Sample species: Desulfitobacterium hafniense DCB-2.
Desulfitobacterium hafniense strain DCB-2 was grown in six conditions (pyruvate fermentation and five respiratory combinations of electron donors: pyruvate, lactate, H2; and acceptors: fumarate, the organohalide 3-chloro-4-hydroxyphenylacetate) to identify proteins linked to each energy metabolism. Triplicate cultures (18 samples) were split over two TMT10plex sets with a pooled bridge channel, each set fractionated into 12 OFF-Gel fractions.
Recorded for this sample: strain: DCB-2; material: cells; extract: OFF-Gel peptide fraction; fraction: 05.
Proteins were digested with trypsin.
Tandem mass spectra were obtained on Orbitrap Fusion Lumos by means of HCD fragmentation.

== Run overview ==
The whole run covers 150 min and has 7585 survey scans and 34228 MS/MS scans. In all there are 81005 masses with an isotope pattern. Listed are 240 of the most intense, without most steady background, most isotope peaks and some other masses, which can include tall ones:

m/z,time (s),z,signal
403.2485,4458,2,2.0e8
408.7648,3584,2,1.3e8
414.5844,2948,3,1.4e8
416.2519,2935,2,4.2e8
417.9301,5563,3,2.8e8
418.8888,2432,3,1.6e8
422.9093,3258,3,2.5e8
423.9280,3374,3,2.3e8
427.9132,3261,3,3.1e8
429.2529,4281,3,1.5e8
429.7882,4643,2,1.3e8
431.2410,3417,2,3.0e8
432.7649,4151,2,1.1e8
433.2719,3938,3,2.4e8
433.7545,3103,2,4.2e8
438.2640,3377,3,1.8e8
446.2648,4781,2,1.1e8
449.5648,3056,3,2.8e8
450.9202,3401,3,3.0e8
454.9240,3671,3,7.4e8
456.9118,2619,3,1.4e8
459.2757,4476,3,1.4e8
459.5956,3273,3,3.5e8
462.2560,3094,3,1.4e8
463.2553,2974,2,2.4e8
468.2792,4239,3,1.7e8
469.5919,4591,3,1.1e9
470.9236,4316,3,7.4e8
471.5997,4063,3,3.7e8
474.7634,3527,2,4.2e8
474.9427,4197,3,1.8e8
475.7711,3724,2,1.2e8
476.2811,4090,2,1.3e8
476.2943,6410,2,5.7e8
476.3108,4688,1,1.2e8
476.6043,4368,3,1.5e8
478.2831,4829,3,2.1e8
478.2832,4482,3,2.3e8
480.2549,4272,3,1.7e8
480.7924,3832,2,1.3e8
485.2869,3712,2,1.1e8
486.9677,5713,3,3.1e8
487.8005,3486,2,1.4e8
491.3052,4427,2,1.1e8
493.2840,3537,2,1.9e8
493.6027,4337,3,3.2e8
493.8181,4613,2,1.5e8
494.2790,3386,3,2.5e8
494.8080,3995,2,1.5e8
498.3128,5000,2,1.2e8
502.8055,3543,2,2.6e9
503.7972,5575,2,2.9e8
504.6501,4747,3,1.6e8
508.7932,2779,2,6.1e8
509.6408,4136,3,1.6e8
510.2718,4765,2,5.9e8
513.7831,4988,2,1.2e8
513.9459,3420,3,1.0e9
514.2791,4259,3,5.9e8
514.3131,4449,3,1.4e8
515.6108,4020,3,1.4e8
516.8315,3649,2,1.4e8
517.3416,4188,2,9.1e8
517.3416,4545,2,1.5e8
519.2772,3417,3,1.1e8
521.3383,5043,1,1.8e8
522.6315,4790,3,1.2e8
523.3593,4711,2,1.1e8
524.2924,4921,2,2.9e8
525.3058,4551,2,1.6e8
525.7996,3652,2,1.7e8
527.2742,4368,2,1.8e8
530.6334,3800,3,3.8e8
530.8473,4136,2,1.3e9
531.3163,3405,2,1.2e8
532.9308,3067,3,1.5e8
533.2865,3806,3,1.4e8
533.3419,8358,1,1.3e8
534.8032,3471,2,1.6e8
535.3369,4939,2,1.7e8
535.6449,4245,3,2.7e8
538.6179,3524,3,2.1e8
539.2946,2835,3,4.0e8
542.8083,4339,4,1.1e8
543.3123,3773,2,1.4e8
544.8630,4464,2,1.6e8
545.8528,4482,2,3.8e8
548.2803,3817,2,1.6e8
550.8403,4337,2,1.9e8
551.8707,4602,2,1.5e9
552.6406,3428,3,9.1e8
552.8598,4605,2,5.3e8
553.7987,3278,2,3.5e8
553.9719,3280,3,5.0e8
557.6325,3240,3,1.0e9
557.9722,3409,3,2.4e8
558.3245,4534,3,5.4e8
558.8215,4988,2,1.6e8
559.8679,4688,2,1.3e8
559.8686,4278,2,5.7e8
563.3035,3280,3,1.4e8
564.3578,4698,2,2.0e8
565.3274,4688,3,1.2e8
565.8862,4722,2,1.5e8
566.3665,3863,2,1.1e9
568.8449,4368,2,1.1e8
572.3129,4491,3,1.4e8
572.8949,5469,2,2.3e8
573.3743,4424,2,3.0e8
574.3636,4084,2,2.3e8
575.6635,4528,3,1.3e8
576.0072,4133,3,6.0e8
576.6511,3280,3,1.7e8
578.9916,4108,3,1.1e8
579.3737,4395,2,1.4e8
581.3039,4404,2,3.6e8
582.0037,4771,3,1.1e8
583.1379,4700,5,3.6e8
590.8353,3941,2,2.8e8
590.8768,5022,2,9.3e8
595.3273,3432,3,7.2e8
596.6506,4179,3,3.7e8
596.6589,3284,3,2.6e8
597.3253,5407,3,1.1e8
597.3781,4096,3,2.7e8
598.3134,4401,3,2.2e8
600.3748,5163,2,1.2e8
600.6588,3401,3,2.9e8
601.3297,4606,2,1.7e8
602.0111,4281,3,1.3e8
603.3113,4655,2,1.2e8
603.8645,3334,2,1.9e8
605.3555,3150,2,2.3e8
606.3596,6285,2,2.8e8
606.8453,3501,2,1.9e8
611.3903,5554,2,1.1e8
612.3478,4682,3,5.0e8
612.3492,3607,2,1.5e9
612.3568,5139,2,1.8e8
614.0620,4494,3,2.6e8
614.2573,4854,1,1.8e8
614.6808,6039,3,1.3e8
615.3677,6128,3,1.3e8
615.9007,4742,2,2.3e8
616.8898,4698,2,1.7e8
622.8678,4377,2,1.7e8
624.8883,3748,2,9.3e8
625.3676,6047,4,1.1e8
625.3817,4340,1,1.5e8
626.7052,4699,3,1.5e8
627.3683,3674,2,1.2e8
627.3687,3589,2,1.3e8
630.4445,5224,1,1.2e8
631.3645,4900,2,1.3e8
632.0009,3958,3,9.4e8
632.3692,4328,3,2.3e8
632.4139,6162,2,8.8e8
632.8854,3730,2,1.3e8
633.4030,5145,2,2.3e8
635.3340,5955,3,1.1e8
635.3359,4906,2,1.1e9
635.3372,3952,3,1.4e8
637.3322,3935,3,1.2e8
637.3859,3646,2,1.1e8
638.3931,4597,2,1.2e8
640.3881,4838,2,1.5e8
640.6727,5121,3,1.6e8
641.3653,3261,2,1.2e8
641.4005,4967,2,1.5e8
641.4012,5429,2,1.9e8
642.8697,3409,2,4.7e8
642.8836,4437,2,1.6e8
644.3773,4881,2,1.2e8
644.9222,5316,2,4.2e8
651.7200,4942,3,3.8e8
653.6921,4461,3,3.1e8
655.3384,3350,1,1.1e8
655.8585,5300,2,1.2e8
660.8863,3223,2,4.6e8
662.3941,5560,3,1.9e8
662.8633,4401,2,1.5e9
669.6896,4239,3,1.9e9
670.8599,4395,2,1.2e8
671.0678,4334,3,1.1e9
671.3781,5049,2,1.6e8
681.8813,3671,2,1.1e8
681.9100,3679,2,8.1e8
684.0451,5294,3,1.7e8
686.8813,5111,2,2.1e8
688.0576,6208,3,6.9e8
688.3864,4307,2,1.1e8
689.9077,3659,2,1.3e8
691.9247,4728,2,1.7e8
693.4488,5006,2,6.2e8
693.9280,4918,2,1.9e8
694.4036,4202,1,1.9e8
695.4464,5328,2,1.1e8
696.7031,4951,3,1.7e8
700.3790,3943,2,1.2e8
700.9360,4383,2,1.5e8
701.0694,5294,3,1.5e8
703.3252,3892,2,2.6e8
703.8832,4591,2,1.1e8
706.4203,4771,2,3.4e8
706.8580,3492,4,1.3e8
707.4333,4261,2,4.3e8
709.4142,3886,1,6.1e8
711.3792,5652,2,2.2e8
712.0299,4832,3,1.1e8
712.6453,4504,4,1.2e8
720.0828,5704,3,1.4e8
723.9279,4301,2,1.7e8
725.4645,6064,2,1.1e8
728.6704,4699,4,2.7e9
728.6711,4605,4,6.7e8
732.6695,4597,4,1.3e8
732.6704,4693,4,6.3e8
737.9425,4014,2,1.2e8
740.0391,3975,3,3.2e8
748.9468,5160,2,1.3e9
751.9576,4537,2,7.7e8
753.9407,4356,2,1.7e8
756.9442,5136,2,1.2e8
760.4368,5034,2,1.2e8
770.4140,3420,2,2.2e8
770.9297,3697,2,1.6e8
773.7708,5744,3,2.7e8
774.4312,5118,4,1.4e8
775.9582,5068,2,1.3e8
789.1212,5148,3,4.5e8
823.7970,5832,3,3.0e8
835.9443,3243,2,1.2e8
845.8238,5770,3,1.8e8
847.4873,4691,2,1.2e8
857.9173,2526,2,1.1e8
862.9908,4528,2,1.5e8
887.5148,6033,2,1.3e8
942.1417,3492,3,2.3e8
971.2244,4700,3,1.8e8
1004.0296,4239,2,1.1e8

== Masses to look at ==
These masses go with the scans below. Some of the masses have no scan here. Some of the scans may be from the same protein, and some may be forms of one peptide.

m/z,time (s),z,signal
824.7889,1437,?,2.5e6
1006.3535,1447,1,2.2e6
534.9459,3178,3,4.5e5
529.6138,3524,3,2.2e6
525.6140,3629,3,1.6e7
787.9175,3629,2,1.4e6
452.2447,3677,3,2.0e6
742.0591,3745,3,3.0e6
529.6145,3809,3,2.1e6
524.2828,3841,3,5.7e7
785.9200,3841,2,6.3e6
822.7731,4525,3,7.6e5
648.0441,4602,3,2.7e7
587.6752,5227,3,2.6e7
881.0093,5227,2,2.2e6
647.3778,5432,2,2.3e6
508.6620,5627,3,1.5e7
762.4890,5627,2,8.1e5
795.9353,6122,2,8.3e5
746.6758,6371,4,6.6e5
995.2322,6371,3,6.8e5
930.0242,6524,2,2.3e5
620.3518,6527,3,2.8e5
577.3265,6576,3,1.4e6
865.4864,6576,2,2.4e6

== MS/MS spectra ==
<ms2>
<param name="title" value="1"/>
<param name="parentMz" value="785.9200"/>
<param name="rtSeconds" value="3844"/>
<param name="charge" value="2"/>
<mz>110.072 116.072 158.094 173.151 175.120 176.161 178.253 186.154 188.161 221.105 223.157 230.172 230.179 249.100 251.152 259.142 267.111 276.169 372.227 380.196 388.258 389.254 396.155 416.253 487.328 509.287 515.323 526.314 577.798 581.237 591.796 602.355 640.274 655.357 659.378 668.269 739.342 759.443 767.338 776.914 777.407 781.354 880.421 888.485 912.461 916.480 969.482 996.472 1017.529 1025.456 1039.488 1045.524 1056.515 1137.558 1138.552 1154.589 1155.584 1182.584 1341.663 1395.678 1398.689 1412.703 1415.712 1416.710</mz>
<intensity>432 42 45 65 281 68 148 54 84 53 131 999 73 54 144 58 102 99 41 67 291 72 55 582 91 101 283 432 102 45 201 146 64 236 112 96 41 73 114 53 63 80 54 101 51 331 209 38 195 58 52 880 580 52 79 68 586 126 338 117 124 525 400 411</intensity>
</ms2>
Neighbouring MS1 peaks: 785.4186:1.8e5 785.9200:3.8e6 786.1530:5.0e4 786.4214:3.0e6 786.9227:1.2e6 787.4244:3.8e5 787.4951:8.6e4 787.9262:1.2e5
Best candidate: (+229.16)-WVSGQEEHITR - 99%
Fragment annotation:
110.072,imm(H)
158.094,y(1)-NH3
175.120,y(1)
223.157,int. HI-CO
230.172,tag ion
249.100,int. EH-H2O
251.152,int. HI
259.142,y(2)-NH3
267.111,int. EH
276.169,y(2)
372.227,y(3)-NH3
380.196,int. EHI
388.258,a(1)
389.254,y(3)
396.155,int. EEH
416.253,b(1)
487.328,a(2)
509.287,y(4)-NH3
515.323,b(2)
526.314,y(4)
591.796,b(8)²⁺
602.355,b(3)
655.357,y(5)
659.378,b(4)
776.914,precursor-H2O²⁺
777.407,precursor-NH3²⁺
888.485,a(6)
912.461,y(7)
916.480,b(6)
969.482,y(8)
1017.529,a(7)
1039.488,y(9)-NH3
1045.524,b(7)
1056.515,y(9)
1138.552,y(10)-NH3
1154.589,a(8)
1155.584,y(10)
1182.584,b(8)

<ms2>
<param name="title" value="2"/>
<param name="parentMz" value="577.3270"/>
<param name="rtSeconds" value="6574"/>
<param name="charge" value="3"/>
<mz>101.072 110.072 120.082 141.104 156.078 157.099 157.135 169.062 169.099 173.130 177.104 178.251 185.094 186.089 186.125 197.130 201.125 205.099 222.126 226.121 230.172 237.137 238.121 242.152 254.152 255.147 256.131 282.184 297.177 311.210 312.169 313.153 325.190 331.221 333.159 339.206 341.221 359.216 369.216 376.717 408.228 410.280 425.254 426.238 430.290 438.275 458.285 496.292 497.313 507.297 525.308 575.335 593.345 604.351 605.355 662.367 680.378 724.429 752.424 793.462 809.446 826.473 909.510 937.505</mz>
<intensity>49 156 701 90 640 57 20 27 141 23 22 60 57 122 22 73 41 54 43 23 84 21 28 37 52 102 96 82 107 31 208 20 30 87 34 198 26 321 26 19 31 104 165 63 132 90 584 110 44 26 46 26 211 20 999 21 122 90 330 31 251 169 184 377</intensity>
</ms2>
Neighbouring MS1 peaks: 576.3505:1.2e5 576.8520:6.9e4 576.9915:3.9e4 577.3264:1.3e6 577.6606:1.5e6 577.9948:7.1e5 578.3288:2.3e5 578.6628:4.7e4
Best candidate: (+229.16)-EVFFGQISPALGVH - 99%
Fragment annotation:
101.072,imm(Q)
110.072,imm(H)
120.082,imm(F)
141.104,int. PA-CO
156.078,y(1)
157.099,int. GV
169.099,int. PA
173.130,int. IS-CO
177.104,int. FG-CO
185.094,int. SP
186.089,int. GQ
201.125,int. IS
205.099,int. FG
230.172,tag ion
237.137,y(2)-H2O
238.121,int. SPA-H2O
242.152,int. QI
255.147,y(2)
256.131,int. SPA
282.184,int. PAL
297.177,y(6)²⁺
312.169,y(3)
331.221,a(1)
333.159,int. FGQ
339.206,int. PALG
341.221,int. ALGV
359.216,b(1)
369.216,int. ISPA
425.254,y(4)
426.238,int. QISP
430.290,a(2)
438.275,int. PALGV
458.285,b(2)
496.292,y(5)
593.345,y(6)
605.355,b(3)
662.367,y(7)-H2O
680.378,y(7)
724.429,a(4)
752.424,b(4)
793.462,y(8)
809.446,b(5)
909.510,a(6)
937.505,b(6)

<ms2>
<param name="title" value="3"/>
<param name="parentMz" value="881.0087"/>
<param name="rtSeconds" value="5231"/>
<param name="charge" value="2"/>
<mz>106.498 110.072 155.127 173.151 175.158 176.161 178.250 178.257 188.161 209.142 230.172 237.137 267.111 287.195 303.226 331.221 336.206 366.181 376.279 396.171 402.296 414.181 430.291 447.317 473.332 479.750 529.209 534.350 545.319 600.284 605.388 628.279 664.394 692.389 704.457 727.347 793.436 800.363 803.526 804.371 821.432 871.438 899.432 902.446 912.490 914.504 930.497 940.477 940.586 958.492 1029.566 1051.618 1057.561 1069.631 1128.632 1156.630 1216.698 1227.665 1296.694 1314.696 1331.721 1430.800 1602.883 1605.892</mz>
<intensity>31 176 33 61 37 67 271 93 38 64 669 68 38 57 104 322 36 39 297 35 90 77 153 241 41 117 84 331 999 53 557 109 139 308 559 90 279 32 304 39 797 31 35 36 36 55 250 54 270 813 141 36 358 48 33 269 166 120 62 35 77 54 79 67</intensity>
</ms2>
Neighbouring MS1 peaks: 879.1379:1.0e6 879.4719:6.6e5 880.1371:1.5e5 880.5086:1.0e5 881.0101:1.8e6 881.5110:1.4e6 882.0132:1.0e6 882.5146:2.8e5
Best candidate: (+229.16)-TVDFEHVVASAK(+229.16) - 99%
Fragment annotation:
110.072,imm(H)
209.142,int. HV-CO
230.172,tag ion
237.137,int. HV
267.111,int. EH
303.226,a(1)
331.221,b(1)
336.206,int. HVV
366.181,int. EHV
376.279,y(1)
396.171,int. FEH-H2O
402.296,a(2)
414.181,int. FEH
430.291,b(2)
447.317,y(2)
479.750,b(6)²⁺
529.209,int. DFEH
534.350,y(3)
545.319,b(3)
605.388,y(4)
664.394,a(4)
692.389,b(4)
704.457,y(5)
793.436,a(5)
803.526,y(6)
821.432,b(5)
930.497,a(6)
940.477,b(6)-H2O
940.586,y(7)
958.492,b(6)
1029.566,a(7)
1051.618,y(8)-H2O
1057.561,b(7)
1069.631,y(8)
1128.632,a(8)
1156.630,b(8)
1216.698,y(9)
1227.665,b(9)
1296.694,b(10)-H2O
1314.696,b(10)
1331.721,y(10)
1430.800,y(11)

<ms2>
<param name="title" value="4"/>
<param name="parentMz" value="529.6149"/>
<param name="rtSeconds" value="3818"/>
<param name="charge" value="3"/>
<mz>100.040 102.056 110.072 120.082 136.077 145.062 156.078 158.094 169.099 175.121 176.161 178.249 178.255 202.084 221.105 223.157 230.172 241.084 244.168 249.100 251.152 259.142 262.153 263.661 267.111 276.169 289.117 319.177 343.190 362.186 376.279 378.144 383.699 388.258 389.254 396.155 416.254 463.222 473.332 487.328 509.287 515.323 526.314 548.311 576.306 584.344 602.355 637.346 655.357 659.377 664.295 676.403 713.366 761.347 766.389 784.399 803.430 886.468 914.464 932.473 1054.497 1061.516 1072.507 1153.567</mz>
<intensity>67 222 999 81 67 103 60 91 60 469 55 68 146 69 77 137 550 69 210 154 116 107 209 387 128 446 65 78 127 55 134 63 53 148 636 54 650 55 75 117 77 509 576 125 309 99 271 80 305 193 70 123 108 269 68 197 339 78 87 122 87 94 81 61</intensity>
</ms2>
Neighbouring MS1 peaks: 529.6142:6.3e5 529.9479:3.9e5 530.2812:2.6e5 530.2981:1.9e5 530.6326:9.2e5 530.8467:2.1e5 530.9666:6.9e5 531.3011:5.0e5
Best candidate: no peptide assigned

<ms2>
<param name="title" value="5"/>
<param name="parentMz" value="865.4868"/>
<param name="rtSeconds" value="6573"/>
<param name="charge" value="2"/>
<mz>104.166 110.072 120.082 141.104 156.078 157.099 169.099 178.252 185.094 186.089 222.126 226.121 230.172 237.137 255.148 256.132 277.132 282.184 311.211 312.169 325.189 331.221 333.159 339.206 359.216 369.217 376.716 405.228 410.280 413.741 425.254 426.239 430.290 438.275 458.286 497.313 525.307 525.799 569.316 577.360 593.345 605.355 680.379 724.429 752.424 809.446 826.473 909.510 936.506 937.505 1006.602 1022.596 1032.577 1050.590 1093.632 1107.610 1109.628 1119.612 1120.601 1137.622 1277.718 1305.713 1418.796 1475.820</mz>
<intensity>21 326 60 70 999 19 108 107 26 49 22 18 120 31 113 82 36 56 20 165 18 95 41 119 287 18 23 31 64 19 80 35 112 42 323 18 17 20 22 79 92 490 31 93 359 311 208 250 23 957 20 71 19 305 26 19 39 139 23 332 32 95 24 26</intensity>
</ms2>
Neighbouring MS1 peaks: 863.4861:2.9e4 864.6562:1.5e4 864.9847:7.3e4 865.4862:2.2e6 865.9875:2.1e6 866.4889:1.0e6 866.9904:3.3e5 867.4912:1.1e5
Same neutral mass as scan 2, at another charge and at about the same time. Recurring here: that scan's b(5), b(6), y(1), y(2), y(3), y(4), y(6) and y(7).
Best candidate: (+229.16)-EVFFGQISPALGVH - 99%
Fragment annotation:
110.072,imm(H)
120.082,imm(F)
141.104,int. PA-CO
156.078,y(1)
157.099,int. GV
169.099,int. PA
185.094,int. SP
186.089,int. GQ
230.172,tag ion
237.137,y(2)-H2O
255.148,y(2)
256.132,int. SPA
282.184,int. PAL
312.169,y(3)
331.221,a(1)
333.159,int. FGQ
339.206,int. PALG
359.216,b(1)
369.217,int. ISPA
425.254,y(4)
426.239,int. QISP
430.290,a(2)
438.275,int. PALGV
458.286,b(2)
577.360,a(3)
593.345,y(6)
605.355,b(3)
680.379,y(7)
724.429,a(4)
752.424,b(4)
809.446,b(5)
909.510,a(6)
937.505,b(6)
1022.596,a(7)
1032.577,b(7)-H2O
1050.590,b(7)
1107.610,y(11)-H2O
1109.628,a(8)
1119.612,b(8)-H2O
1120.601,b(8)-NH3
1137.622,b(8)
1277.718,a(10)
1305.713,b(10)
1418.796,b(11)
1475.820,b(12)

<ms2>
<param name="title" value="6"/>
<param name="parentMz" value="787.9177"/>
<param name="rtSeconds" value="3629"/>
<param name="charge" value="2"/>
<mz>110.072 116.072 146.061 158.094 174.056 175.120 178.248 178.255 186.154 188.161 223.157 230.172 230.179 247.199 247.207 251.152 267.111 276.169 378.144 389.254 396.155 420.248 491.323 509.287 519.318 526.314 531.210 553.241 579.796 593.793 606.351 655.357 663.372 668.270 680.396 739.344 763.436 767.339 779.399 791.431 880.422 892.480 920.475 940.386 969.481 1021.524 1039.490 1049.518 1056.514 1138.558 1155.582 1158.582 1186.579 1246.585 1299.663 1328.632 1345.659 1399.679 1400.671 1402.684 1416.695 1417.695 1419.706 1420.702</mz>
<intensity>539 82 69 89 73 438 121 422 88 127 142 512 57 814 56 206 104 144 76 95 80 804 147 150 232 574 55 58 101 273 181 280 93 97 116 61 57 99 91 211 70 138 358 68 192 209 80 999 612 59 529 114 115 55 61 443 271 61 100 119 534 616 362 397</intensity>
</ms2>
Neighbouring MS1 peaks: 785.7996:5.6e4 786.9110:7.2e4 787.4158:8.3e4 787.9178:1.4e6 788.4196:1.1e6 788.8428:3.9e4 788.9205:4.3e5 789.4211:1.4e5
Compared with scan 1, this peptide measures about 4.00 Da heavier. The peaks in common include that scan's y(1), y(2), y(3), y(4), y(5), y(8), y(9) and y(10). Moved by the same mass: scan 1's b(1) to 420.248, b(2) to 519.318, b(3) to 606.351, b(4) to 663.372, b(6) to 920.475.
Best candidate: (+229.16)-W(+3.99)VSGQEEHITR - 90%
Fragment annotation:
110.072,imm(H)
158.094,y(1)-NH3
175.120,y(1)
223.157,int. HI-CO
230.172,tag ion
251.152,int. HI
267.111,int. EH
276.169,y(2)
378.144,int. EEH-H2O
389.254,y(3)
396.155,int. EEH
420.248,b(1)
491.323,a(2)
509.287,y(4)-NH3
519.318,b(2)
526.314,y(4)
593.793,b(8)²⁺
606.351,b(3)
655.357,y(5)
663.372,b(4)
763.436,a(5)
779.399,precursor-NH3²⁺
791.431,b(5)
892.480,a(6)
920.475,b(6)
969.481,y(8)
1021.524,a(7)
1039.490,y(9)-NH3
1049.518,b(7)
1056.514,y(9)
1138.558,y(10)-NH3
1155.582,y(10)
1158.582,a(8)
1186.579,b(8)
1299.663,b(9)

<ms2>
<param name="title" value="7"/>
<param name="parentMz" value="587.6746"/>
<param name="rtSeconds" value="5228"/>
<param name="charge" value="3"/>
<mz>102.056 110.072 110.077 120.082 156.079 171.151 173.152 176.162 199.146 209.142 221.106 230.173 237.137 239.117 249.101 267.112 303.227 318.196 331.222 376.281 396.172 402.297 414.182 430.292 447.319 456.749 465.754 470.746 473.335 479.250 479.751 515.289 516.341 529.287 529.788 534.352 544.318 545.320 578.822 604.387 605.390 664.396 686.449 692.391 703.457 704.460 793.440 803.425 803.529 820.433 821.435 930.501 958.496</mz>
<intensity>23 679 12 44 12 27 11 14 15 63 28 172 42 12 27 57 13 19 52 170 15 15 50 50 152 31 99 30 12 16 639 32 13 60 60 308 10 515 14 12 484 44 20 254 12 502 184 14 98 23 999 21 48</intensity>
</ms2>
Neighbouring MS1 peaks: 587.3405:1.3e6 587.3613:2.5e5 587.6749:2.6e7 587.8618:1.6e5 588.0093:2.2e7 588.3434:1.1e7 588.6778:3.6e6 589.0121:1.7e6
The same neutral mass as scan 3, at another charge and at about the same time. The peaks in common include scan 3's b(6), b(6)²⁺, y(1), y(2), y(3), y(4), y(5) and y(6).
Best candidate: (+229.16)-TVDFEHVVASAK(+229.16) - 99%
Fragment annotation:
102.056,imm(E)
110.072,imm(H)
120.082,imm(F)
171.151,int. VV-CO
199.146,int. VV
209.142,int. HV-CO
230.173,tag ion
237.137,int. HV
239.117,int. EH-CO
249.101,int. EH-H2O
267.112,int. EH
303.227,a(1)
331.222,b(1)
376.281,y(1)
396.172,int. FEH-H2O
402.297,a(2)
414.182,int. FEH
430.292,b(2)
447.319,y(2)
470.746,b(6)-H2O²⁺
479.751,b(6)²⁺
516.341,y(3)-H2O
529.287,b(7)²⁺
529.788,b(7)²⁺ iso1
534.352,y(3)
545.320,b(3)
578.822,b(8)²⁺
605.390,y(4)
664.396,a(4)
686.449,y(5)-H2O
692.391,b(4)
704.460,y(5)
793.440,a(5)
803.425,b(5)-H2O
803.529,y(6)
821.435,b(5)
930.501,a(6)
958.496,b(6)

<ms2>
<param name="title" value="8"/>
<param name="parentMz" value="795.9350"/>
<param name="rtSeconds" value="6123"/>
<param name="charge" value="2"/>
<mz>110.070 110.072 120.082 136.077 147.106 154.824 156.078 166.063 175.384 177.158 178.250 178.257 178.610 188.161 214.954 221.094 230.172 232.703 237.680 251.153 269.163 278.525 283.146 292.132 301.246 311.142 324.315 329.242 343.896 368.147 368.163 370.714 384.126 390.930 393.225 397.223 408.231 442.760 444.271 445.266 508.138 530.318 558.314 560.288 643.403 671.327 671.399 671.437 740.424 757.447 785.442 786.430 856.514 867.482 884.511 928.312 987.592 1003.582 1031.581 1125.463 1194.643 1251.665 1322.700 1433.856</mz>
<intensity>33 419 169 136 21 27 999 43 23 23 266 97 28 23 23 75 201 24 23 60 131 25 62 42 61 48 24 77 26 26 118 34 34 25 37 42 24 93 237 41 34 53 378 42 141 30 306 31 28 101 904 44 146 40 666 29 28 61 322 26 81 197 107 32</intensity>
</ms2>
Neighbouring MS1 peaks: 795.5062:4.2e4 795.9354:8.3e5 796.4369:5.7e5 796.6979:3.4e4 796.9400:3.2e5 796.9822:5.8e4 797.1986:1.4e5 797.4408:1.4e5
Best candidate: (+229.16)-VDNINVFYGAIH - 99%
Fragment annotation:
110.072,imm(H)
120.082,imm(F)
136.077,imm(Y)
156.078,y(1)
221.094,int. YG
230.172,tag ion
251.153,y(2)-H2O
269.163,y(2)
283.146,int. FY-CO
292.132,int. YGA
301.246,a(1)
311.142,int. FY
329.242,b(1)
368.163,int. FYG
397.223,y(4)
444.271,b(2)
530.318,a(3)
558.314,b(3)
560.288,y(5)
643.403,a(4)
671.399,b(4)
757.447,a(5)
785.442,b(5)
856.514,a(6)
867.482,b(6)-NH3
884.511,b(6)
1003.582,a(7)
1031.581,b(7)
1194.643,b(8)
1251.665,b(9)
1322.700,b(10)

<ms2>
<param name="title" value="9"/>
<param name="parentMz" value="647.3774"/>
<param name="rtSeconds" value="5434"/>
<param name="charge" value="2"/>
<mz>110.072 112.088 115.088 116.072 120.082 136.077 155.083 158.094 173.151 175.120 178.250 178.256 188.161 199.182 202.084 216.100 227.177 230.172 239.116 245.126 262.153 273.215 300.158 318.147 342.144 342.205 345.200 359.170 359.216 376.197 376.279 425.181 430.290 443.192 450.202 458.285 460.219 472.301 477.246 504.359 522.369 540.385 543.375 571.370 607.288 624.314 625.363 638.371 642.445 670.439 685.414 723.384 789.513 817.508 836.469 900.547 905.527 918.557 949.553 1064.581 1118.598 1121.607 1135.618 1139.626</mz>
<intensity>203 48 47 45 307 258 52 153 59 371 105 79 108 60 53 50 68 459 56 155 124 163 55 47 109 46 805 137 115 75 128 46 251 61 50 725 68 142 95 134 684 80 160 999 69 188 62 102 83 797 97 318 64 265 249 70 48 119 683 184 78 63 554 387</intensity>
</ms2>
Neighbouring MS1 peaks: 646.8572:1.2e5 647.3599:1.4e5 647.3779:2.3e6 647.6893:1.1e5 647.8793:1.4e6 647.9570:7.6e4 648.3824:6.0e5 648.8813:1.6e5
Best candidate: (+229.16)-DLIVFTNSR - 99%
Fragment annotation:
112.088,imm(R-NH3)
120.082,imm(F)
158.094,y(1)-NH3
175.120,y(1)
199.182,int. LI-CO
202.084,int. NS
216.100,int. TN
227.177,int. LI
230.172,tag ion
245.126,y(2)-NH3
262.153,y(2)
345.200,b(1)
359.170,y(3)-NH3
376.197,y(3)
430.290,a(2)
450.202,int. FTNS
458.285,b(2)
460.219,y(4)-NH3
477.246,y(4)
543.375,a(3)
571.370,b(3)
607.288,y(5)-NH3
624.314,y(5)
638.371,precursor-H2O²⁺
642.445,a(4)
670.439,b(4)
723.384,y(6)
789.513,a(5)
817.508,b(5)
836.469,y(7)
900.547,b(6)-H2O
918.557,b(6)
949.553,y(8)

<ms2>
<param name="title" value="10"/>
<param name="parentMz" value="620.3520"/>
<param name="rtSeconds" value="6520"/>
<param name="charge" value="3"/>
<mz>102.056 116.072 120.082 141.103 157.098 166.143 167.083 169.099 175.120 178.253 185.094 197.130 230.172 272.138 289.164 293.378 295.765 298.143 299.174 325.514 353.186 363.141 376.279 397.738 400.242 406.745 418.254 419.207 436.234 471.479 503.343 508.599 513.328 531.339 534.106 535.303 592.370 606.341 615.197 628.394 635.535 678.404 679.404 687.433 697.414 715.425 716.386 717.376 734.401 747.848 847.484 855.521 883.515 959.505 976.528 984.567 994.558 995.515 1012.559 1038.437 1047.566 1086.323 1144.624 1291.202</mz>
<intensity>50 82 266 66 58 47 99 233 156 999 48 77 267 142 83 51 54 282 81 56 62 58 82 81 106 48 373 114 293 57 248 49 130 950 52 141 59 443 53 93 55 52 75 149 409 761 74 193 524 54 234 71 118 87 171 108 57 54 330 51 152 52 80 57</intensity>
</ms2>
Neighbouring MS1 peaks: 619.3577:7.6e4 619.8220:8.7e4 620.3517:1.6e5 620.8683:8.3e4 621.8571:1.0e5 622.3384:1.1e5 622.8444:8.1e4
Best candidate: (+229.16)-TSLPSPAEIQAVFNR - 99%
Fragment annotation:
102.056,imm(E)
120.082,imm(F)
141.103,int. PA-CO
157.098,int. PS-CO
167.083,int. PS-H2O
169.099,int. PA
175.120,y(1)
185.094,int. PS
230.172,tag ion
272.138,y(2)-NH3
289.164,y(2)
298.143,int. PAE
299.174,int. QAV
353.186,int. PSPA
400.242,b(2)-H2O
418.254,b(2)
419.207,y(3)-NH3
436.234,y(3)
503.343,a(3)
513.328,b(3)-H2O
531.339,b(3)
535.303,y(4)
606.341,y(5)
628.394,b(4)
687.433,a(5)
697.414,b(5)-H2O
715.425,b(5)
717.376,y(6)-NH3
734.401,y(6)
847.484,y(7)
855.521,a(7)
883.515,b(7)
959.505,y(8)-NH3
976.528,y(8)
984.567,a(8)
994.558,b(8)-H2O
1012.559,b(8)
1047.566,y(9)
1144.624,y(10)

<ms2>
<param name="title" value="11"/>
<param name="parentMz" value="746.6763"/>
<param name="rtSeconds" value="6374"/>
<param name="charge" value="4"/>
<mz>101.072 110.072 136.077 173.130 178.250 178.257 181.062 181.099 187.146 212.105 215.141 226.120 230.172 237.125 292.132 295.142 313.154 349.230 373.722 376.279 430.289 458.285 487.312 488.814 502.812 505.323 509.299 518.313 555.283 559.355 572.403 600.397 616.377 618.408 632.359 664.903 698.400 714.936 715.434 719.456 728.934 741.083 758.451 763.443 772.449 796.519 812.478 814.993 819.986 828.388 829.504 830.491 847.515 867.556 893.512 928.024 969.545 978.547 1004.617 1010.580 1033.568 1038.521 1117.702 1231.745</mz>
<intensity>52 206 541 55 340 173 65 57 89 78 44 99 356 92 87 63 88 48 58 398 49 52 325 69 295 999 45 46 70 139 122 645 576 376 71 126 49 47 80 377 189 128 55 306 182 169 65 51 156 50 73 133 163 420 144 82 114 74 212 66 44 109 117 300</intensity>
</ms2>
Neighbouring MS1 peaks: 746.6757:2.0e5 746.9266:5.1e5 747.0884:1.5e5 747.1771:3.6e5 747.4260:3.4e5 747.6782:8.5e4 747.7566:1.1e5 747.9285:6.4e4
Best candidate: (+229.16)-SLGIPVAHLNPQSLESTYQTIEK(+229.16) - 99%
Fragment annotation:
101.072,imm(Q)
110.072,imm(H)
136.077,imm(Y)
187.146,int. TI-CO
212.105,int. NP
215.141,int. TI
226.120,int. PQ
230.172,tag ion
292.132,int. YQ
295.142,int. PQS-H2O
313.154,int. PQS
376.279,y(1)
430.289,b(2)
487.312,b(3)
502.812,b(8)²⁺
505.323,y(2)
518.313,int. PVAHL
555.283,int. PQSLE
559.355,b(9)²⁺
572.403,a(4)
600.397,b(4)
616.377,b(10)²⁺
618.408,y(3)
632.359,int. PVAHLN
664.903,b(11)²⁺
719.456,y(4)
728.934,b(12)²⁺
763.443,b(13)-H2O²⁺
772.449,b(13)²⁺
796.519,b(6)
819.986,b(14)-H2O²⁺
829.504,y(5)-H2O
830.491,y(5)-NH3
847.515,y(5)
867.556,b(7)
893.512,b(15)²⁺
928.024,b(16)-H2O²⁺
978.547,b(17)-H2O²⁺
1004.617,b(8)
1010.580,y(6)
1117.702,b(9)
1231.745,b(10)

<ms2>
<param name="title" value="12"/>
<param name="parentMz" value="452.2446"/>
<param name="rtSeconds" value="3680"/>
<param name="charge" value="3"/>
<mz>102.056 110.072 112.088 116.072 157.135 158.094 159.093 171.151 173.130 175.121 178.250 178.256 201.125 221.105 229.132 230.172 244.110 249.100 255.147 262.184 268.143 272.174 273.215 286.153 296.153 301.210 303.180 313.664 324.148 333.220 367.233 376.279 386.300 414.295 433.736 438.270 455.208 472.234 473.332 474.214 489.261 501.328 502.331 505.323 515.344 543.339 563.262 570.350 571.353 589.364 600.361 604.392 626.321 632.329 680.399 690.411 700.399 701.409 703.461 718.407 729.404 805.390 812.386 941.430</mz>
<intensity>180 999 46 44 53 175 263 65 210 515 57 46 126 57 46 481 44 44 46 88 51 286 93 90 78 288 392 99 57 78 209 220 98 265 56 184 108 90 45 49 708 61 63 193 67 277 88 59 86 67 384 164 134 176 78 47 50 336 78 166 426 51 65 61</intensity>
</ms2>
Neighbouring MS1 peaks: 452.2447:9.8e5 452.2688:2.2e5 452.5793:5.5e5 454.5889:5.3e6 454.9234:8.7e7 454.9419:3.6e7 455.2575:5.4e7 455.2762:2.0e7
Best candidate: (+229.16)-AIEGEHWGAR - 99%
Fragment annotation:
102.056,imm(E)
110.072,imm(H)
112.088,imm(R-NH3)
158.094,y(1)-NH3
159.093,imm(W)
175.121,y(1)
229.132,y(2)-NH3
230.172,tag ion
244.110,int. WG
273.215,a(1)
286.153,y(3)-NH3
296.153,int. HW-CO
301.210,b(1)
303.180,y(3)
313.664,y(5)²⁺
324.148,int. HW
386.300,a(2)
414.295,b(2)
433.736,b(6)²⁺
472.234,y(4)-NH3
489.261,y(4)
515.344,a(3)
543.339,b(3)
600.361,b(4)
626.321,y(5)
701.409,a(5)
729.404,b(5)
812.386,y(7)
941.430,y(8)

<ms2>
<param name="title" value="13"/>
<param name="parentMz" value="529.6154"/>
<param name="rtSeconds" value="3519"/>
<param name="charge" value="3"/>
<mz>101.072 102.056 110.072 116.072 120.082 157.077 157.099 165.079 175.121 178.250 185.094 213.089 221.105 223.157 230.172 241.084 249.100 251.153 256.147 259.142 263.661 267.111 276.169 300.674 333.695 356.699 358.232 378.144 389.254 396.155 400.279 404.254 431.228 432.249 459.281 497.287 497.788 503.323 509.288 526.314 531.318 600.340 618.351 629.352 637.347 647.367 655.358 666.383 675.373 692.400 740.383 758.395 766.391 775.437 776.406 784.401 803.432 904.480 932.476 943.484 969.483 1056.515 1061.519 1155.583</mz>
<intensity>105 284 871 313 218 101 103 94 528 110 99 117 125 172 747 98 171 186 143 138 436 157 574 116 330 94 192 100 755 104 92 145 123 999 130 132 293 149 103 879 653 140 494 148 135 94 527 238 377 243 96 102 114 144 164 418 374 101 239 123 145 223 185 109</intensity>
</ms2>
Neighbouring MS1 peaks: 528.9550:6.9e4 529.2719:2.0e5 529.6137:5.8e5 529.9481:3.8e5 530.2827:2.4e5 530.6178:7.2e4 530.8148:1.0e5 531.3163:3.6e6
Relative to scan 1, the neutral mass is about 16.00 Da heavier. The peaks in common include that scan's y(1), y(2), y(3), y(4), y(5), y(8), y(9) and y(10). Moved by the same mass: that scan's b(1) to 432.249, b(2) to 531.318, b(3) to 618.351, b(4) to 675.373, b(6) to 932.476.
Best candidate: (+229.16)-W(+15.99)VSGQEEHITR - 90%
Fragment annotation:
101.072,imm(Q)
102.056,imm(E)
110.072,imm(H)
175.121,y(1)
223.157,int. HI-CO
230.172,tag ion
249.100,int. EH-H2O
251.153,int. HI
259.142,y(2)-NH3
263.661,y(4)²⁺
267.111,int. EH
276.169,y(2)
378.144,int. EEH-H2O
389.254,y(3)
396.155,int. EEH
404.254,a(1)
432.249,b(1)
503.323,a(2)
509.288,y(4)-NH3
526.314,y(4)
531.318,b(2)
600.340,b(3)-H2O
618.351,b(3)
637.347,y(5)-H2O
655.358,y(5)
675.373,b(4)
766.391,y(6)-H2O
775.437,a(5)
784.401,y(6)
803.432,b(5)
904.480,a(6)
932.476,b(6)
969.483,y(8)
1056.515,y(9)
1061.519,b(7)
1155.583,y(10)

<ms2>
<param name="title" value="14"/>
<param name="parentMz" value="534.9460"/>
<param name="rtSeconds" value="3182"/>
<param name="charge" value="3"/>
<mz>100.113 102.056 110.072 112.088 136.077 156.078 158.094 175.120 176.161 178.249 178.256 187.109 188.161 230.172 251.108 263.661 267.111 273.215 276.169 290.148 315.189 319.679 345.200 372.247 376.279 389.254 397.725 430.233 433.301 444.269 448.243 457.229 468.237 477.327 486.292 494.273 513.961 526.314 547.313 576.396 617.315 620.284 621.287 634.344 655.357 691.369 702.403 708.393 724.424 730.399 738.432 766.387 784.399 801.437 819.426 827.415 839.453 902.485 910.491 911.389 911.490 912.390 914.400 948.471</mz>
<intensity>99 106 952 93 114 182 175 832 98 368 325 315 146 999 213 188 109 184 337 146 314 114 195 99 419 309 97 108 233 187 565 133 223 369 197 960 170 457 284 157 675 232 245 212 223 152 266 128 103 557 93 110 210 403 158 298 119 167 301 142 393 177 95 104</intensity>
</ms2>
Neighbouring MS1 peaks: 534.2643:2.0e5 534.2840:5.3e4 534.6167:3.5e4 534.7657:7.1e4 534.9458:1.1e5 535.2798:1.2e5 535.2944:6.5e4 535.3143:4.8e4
Compared with scan 1, this peptide measures about 31.99 Da heavier. The peaks in common include scan 1's y(1), y(2), y(3), y(4) and y(5). Moved by the same mass: that scan's b(1) to 448.243, b(2) to 547.313, b(3) to 634.344, b(4) to 691.369, b(6) to 948.471.
Best candidate: (+229.16)-W(+31.99)VSGQEEHITR - 90%
Fragment annotation:
102.056,imm(E)
110.072,imm(H)
112.088,imm(R-NH3)
158.094,y(1)-NH3
175.120,y(1)
230.172,tag ion
263.661,y(4)²⁺
276.169,y(2)
389.254,y(3)
448.243,b(1)
526.314,y(4)
547.313,b(2)
634.344,b(3)
655.357,y(5)
691.369,b(4)
766.387,y(6)-H2O
784.399,y(6)
819.426,b(5)
948.471,b(6)

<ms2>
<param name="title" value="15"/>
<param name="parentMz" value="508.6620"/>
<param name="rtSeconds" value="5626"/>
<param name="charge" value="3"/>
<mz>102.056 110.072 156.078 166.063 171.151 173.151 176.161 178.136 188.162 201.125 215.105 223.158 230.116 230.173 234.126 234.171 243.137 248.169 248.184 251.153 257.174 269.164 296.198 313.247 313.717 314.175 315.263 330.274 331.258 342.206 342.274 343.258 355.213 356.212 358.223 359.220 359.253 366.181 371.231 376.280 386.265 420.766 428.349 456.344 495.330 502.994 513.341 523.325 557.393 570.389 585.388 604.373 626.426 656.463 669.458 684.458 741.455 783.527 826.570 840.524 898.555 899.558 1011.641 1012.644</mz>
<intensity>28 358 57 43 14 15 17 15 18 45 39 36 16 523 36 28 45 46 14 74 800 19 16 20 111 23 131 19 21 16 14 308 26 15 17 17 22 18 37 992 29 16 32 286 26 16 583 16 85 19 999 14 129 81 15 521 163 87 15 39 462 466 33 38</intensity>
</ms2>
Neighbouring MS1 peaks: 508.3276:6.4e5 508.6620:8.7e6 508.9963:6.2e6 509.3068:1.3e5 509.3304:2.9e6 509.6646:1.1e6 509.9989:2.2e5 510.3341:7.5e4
Best candidate: (+229.16)-IIEVVDLHK(+229.16) - 99%
Fragment annotation:
102.056,imm(E)
110.072,imm(H)
215.105,int. VD
223.158,int. LH-CO
230.173,tag ion
243.137,int. IE
251.153,int. LH
257.174,y(2)²⁺
313.717,y(3)²⁺
314.175,int. VVD
315.263,a(1)
342.206,int. IEV
343.258,b(1)
359.253,y(1)-NH3
366.181,int. DLH
371.231,y(4)²⁺
376.280,y(1)
420.766,y(5)²⁺
428.349,a(2)
456.344,b(2)
495.330,y(2)-H2O
513.341,y(2)
557.393,a(3)
585.388,b(3)
626.426,y(3)
656.463,a(4)
684.458,b(4)
741.455,y(4)
783.527,b(5)
840.524,y(5)
898.555,b(6)
899.558,b(6) iso1
1011.641,b(7)
1012.644,b(7) iso1

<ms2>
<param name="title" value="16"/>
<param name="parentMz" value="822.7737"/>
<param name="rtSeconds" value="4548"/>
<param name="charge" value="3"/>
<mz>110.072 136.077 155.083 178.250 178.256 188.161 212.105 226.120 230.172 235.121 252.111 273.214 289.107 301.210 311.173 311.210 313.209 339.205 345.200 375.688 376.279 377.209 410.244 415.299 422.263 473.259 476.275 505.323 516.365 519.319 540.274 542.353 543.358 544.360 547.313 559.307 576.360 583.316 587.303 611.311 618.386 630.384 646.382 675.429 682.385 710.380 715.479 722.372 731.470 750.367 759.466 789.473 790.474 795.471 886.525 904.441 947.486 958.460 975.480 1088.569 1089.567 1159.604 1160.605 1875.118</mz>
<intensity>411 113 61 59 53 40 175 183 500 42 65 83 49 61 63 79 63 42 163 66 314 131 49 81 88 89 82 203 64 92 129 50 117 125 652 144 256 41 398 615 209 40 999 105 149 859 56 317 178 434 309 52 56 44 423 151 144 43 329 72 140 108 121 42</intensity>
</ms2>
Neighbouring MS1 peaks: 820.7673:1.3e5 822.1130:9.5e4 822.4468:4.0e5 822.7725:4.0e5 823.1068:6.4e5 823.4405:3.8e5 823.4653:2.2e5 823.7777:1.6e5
Best candidate: unidentified

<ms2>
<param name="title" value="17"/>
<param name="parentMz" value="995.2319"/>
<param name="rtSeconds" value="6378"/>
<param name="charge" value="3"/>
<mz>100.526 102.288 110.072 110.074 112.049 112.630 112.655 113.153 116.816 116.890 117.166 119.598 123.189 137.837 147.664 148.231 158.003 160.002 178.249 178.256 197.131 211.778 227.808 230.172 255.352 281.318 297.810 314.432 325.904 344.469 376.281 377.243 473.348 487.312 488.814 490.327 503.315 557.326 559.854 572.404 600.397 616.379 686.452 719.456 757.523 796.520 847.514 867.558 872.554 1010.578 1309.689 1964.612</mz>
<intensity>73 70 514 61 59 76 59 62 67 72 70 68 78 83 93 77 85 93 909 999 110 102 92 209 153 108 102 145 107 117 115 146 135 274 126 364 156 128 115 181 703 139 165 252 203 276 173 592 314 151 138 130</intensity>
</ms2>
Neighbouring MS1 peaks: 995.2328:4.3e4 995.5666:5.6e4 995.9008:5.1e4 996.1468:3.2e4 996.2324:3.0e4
Same neutral mass as scan 11, at another charge and at about the same time. Shared peaks include that scan's b(4), b(6), b(7), b(10)²⁺, y(1), y(4), y(5) and y(6).
Best candidate: (+229.16)-SLGIPVAHLNPQSLESTYQTIEK(+229.16) - 90%
Fragment annotation:
110.072,imm(H)
230.172,tag ion
376.281,y(1)
487.312,b(3)
572.404,a(4)
600.397,b(4)
616.379,b(10)²⁺
719.456,y(4)
796.520,b(6)
847.514,y(5)
867.558,b(7)
1010.578,y(6)
1309.689,y(9)-H2O

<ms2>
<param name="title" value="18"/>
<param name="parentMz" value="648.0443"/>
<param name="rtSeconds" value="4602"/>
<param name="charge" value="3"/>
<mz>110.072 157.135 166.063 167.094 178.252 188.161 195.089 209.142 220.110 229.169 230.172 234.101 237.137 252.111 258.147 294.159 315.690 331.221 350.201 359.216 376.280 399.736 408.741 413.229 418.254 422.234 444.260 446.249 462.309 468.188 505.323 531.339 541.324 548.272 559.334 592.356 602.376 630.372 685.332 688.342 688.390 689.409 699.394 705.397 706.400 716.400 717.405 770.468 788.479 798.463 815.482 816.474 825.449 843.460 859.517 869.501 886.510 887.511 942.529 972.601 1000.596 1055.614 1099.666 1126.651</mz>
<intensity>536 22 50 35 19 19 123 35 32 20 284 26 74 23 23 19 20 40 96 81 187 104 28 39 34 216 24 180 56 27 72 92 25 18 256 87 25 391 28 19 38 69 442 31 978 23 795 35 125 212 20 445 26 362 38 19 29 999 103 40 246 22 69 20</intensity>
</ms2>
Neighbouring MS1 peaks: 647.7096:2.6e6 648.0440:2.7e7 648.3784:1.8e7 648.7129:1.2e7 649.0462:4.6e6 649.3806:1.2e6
Best candidate: (+229.16)-ESIASVAIVHGGSEK(+229.16) - 99%
Fragment annotation:
110.072,imm(H)
167.094,int. HG-CO
195.089,int. HG
209.142,int. VH-CO
230.172,tag ion
237.137,int. VH
252.111,int. HGG
258.147,int. ASV
294.159,int. VHG
331.221,a(1)
359.216,b(1)
376.280,y(1)
413.229,y(6)-H2O²⁺
418.254,a(2)
422.234,y(6)²⁺
446.249,b(2)
505.323,y(2)
531.339,a(3)
541.324,b(3)-H2O
559.334,b(3)
592.356,y(3)
602.376,a(4)
630.372,b(4)
688.390,y(5)-H2O
689.409,a(5)
699.394,b(5)-H2O
706.400,y(5)
717.405,b(5)
788.479,a(6)
798.463,b(6)-H2O
816.474,b(6)
825.449,y(6)-H2O
843.460,y(6)
859.517,a(7)
869.501,b(7)-H2O
887.511,b(7)
942.529,y(7)
972.601,a(8)
1000.596,b(8)
1055.614,y(8)
1099.666,b(9)
1126.651,y(9)

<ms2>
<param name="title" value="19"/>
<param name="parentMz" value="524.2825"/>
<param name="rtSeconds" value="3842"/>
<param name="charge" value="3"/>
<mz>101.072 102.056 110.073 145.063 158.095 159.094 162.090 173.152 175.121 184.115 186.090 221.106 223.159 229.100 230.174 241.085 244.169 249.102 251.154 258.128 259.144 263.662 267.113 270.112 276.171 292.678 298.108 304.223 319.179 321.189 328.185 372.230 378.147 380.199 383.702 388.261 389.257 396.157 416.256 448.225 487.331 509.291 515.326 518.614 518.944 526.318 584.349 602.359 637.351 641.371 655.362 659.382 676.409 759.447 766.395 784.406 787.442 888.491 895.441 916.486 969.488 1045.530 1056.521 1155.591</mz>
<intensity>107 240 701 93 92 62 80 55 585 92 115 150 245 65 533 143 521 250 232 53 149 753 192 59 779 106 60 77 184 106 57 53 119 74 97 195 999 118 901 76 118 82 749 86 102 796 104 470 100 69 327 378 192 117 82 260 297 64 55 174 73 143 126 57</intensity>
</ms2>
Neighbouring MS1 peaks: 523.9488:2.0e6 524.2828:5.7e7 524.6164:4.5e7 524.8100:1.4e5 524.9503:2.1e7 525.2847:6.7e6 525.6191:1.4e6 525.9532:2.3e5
The same neutral mass as scan 1, in a different charge state and at about the same time. Recurring here: that scan's y(1), y(2), y(3), y(4), y(5), y(8), y(9) and y(10).
Best candidate: (+229.16)-WVSGQEEHITR - 99%
Fragment annotation:
101.072,imm(Q)
102.056,imm(E)
110.073,imm(H)
145.063,int. SG
158.095,y(1)-NH3
159.094,imm(W)
175.121,y(1)
186.090,int. GQ
223.159,int. HI-CO
230.174,tag ion
249.102,int. EH-H2O
251.154,int. HI
259.144,y(2)-NH3
263.662,y(4)²⁺
267.113,int. EH
276.171,y(2)
319.179,y(5)-H2O²⁺
328.185,y(5)²⁺
372.230,y(3)-NH3
378.147,int. EEH-H2O
380.199,int. EHI
383.702,y(6)-H2O²⁺
388.261,a(1)
389.257,y(3)
396.157,int. EEH
416.256,b(1)
448.225,y(7)-NH3²⁺
487.331,a(2)
509.291,y(4)-NH3
515.326,b(2)
518.614,precursor-NH3³⁺
518.944,precursor-NH3³⁺ iso1
526.318,y(4)
584.349,b(3)-H2O
602.359,b(3)
637.351,y(5)-H2O
641.371,b(4)-H2O
655.362,y(5)
659.382,b(4)
759.447,a(5)
766.395,y(6)-H2O
784.406,y(6)
787.442,b(5)
888.491,a(6)
895.441,y(7)-NH3
916.486,b(6)
969.488,y(8)
1045.530,b(7)
1056.521,y(9)
1155.591,y(10)

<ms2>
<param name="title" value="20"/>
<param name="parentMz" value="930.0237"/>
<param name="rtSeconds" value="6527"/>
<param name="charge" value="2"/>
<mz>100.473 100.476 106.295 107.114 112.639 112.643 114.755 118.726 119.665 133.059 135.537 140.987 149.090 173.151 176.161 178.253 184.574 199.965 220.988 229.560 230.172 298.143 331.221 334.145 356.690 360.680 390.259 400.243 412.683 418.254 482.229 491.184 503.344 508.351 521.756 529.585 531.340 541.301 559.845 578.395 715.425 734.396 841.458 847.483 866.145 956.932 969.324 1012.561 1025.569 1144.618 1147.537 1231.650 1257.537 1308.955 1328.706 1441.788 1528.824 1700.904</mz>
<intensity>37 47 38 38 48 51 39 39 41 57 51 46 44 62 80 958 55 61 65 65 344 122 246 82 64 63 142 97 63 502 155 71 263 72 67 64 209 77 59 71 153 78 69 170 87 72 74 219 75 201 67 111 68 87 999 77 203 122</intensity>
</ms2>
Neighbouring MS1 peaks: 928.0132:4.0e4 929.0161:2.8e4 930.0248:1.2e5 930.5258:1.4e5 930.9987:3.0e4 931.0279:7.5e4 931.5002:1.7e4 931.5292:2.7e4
The same neutral mass as scan 10, in a different charge state and at about the same time. The peaks in common include that scan's b(2), b(3), b(5), b(8), y(6), y(7) and y(10).
Best candidate: (+229.16)-TSLPSPAEIQAVFNR - 99%
Fragment annotation:
230.172,tag ion
298.143,int. PAE
331.221,b(1)
390.259,a(2)
400.243,b(2)-H2O
418.254,b(2)
482.229,int. PSPAE
503.344,a(3)
531.340,b(3)
715.425,b(5)
734.396,y(6)
847.483,y(7)
1012.561,b(8)
1144.618,y(10)
1231.650,y(11)
1328.706,y(12)
1441.788,y(13)
1528.824,y(14)

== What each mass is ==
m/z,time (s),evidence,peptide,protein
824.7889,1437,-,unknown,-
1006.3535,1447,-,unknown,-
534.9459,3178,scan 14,(+229.16)-W(+31.99)VSGQEEHITR,Short-chain dehydrogenase/reductase SDR (B8G2K9)
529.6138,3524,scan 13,(+229.16)-W(+15.99)VSGQEEHITR,Short-chain dehydrogenase/reductase SDR (B8G2K9)
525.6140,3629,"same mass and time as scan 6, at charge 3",(+229.16)-W(+3.99)VSGQEEHITR,Short-chain dehydrogenase/reductase SDR (B8G2K9)
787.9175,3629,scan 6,(+229.16)-W(+3.99)VSGQEEHITR,Short-chain dehydrogenase/reductase SDR (B8G2K9)
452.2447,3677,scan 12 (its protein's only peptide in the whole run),(+229.16)-AIEGEHWGAR,Metallo-beta-lactamase domain-containing protein (B8FWW1) (rests on one peptide)
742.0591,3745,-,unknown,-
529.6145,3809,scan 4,unknown,-
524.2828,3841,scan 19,(+229.16)-WVSGQEEHITR,Short-chain dehydrogenase/reductase SDR (B8G2K9)
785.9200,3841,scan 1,(+229.16)-WVSGQEEHITR,Short-chain dehydrogenase/reductase SDR (B8G2K9)
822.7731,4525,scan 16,unknown,-
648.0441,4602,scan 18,(+229.16)-ESIASVAIVHGGSEK(+229.16),DegV family protein (B8FXC1)
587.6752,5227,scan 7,(+229.16)-TVDFEHVVASAK(+229.16),DegV family protein (B8FXC1)
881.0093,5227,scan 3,(+229.16)-TVDFEHVVASAK(+229.16),DegV family protein (B8FXC1)
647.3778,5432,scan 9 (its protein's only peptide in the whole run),(+229.16)-DLIVFTNSR,Bacterial Pleckstrin homology domain-containing protein (B8FYR8) (rests on one peptide)
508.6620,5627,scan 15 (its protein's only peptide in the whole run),(+229.16)-IIEVVDLHK(+229.16),ABC transporter related (B8G1K4) (rests on one peptide)
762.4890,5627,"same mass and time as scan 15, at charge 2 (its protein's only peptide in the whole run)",(+229.16)-IIEVVDLHK(+229.16),ABC transporter related (B8G1K4) (rests on one peptide)
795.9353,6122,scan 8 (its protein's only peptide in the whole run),(+229.16)-VDNINVFYGAIH,ABC transporter related (B8G0I0) (rests on one peptide)
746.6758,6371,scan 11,(+229.16)-SLGIPVAHLNPQSLESTYQTIEK(+229.16),Periplasmic binding protein (B8G1L5)
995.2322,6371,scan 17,(+229.16)-SLGIPVAHLNPQSLESTYQTIEK(+229.16),Periplasmic binding protein (B8G1L5)
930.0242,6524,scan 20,(+229.16)-TSLPSPAEIQAVFNR,DegV family protein (B8FXC1)
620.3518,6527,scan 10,(+229.16)-TSLPSPAEIQAVFNR,DegV family protein (B8FXC1)
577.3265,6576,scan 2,(+229.16)-EVFFGQISPALGVH,DegV family protein (B8FXC1)
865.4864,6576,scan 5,(+229.16)-EVFFGQISPALGVH,DegV family protein (B8FXC1)

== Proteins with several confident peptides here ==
- Scans 2, 3, 5, 7, 10, 18 and 20: 4 peptides of DegV family protein (Dhaf_2816, B8FXC1). These scans cover residues 68-82, 145-156, 231-245 and 262-275 of its 293 residues.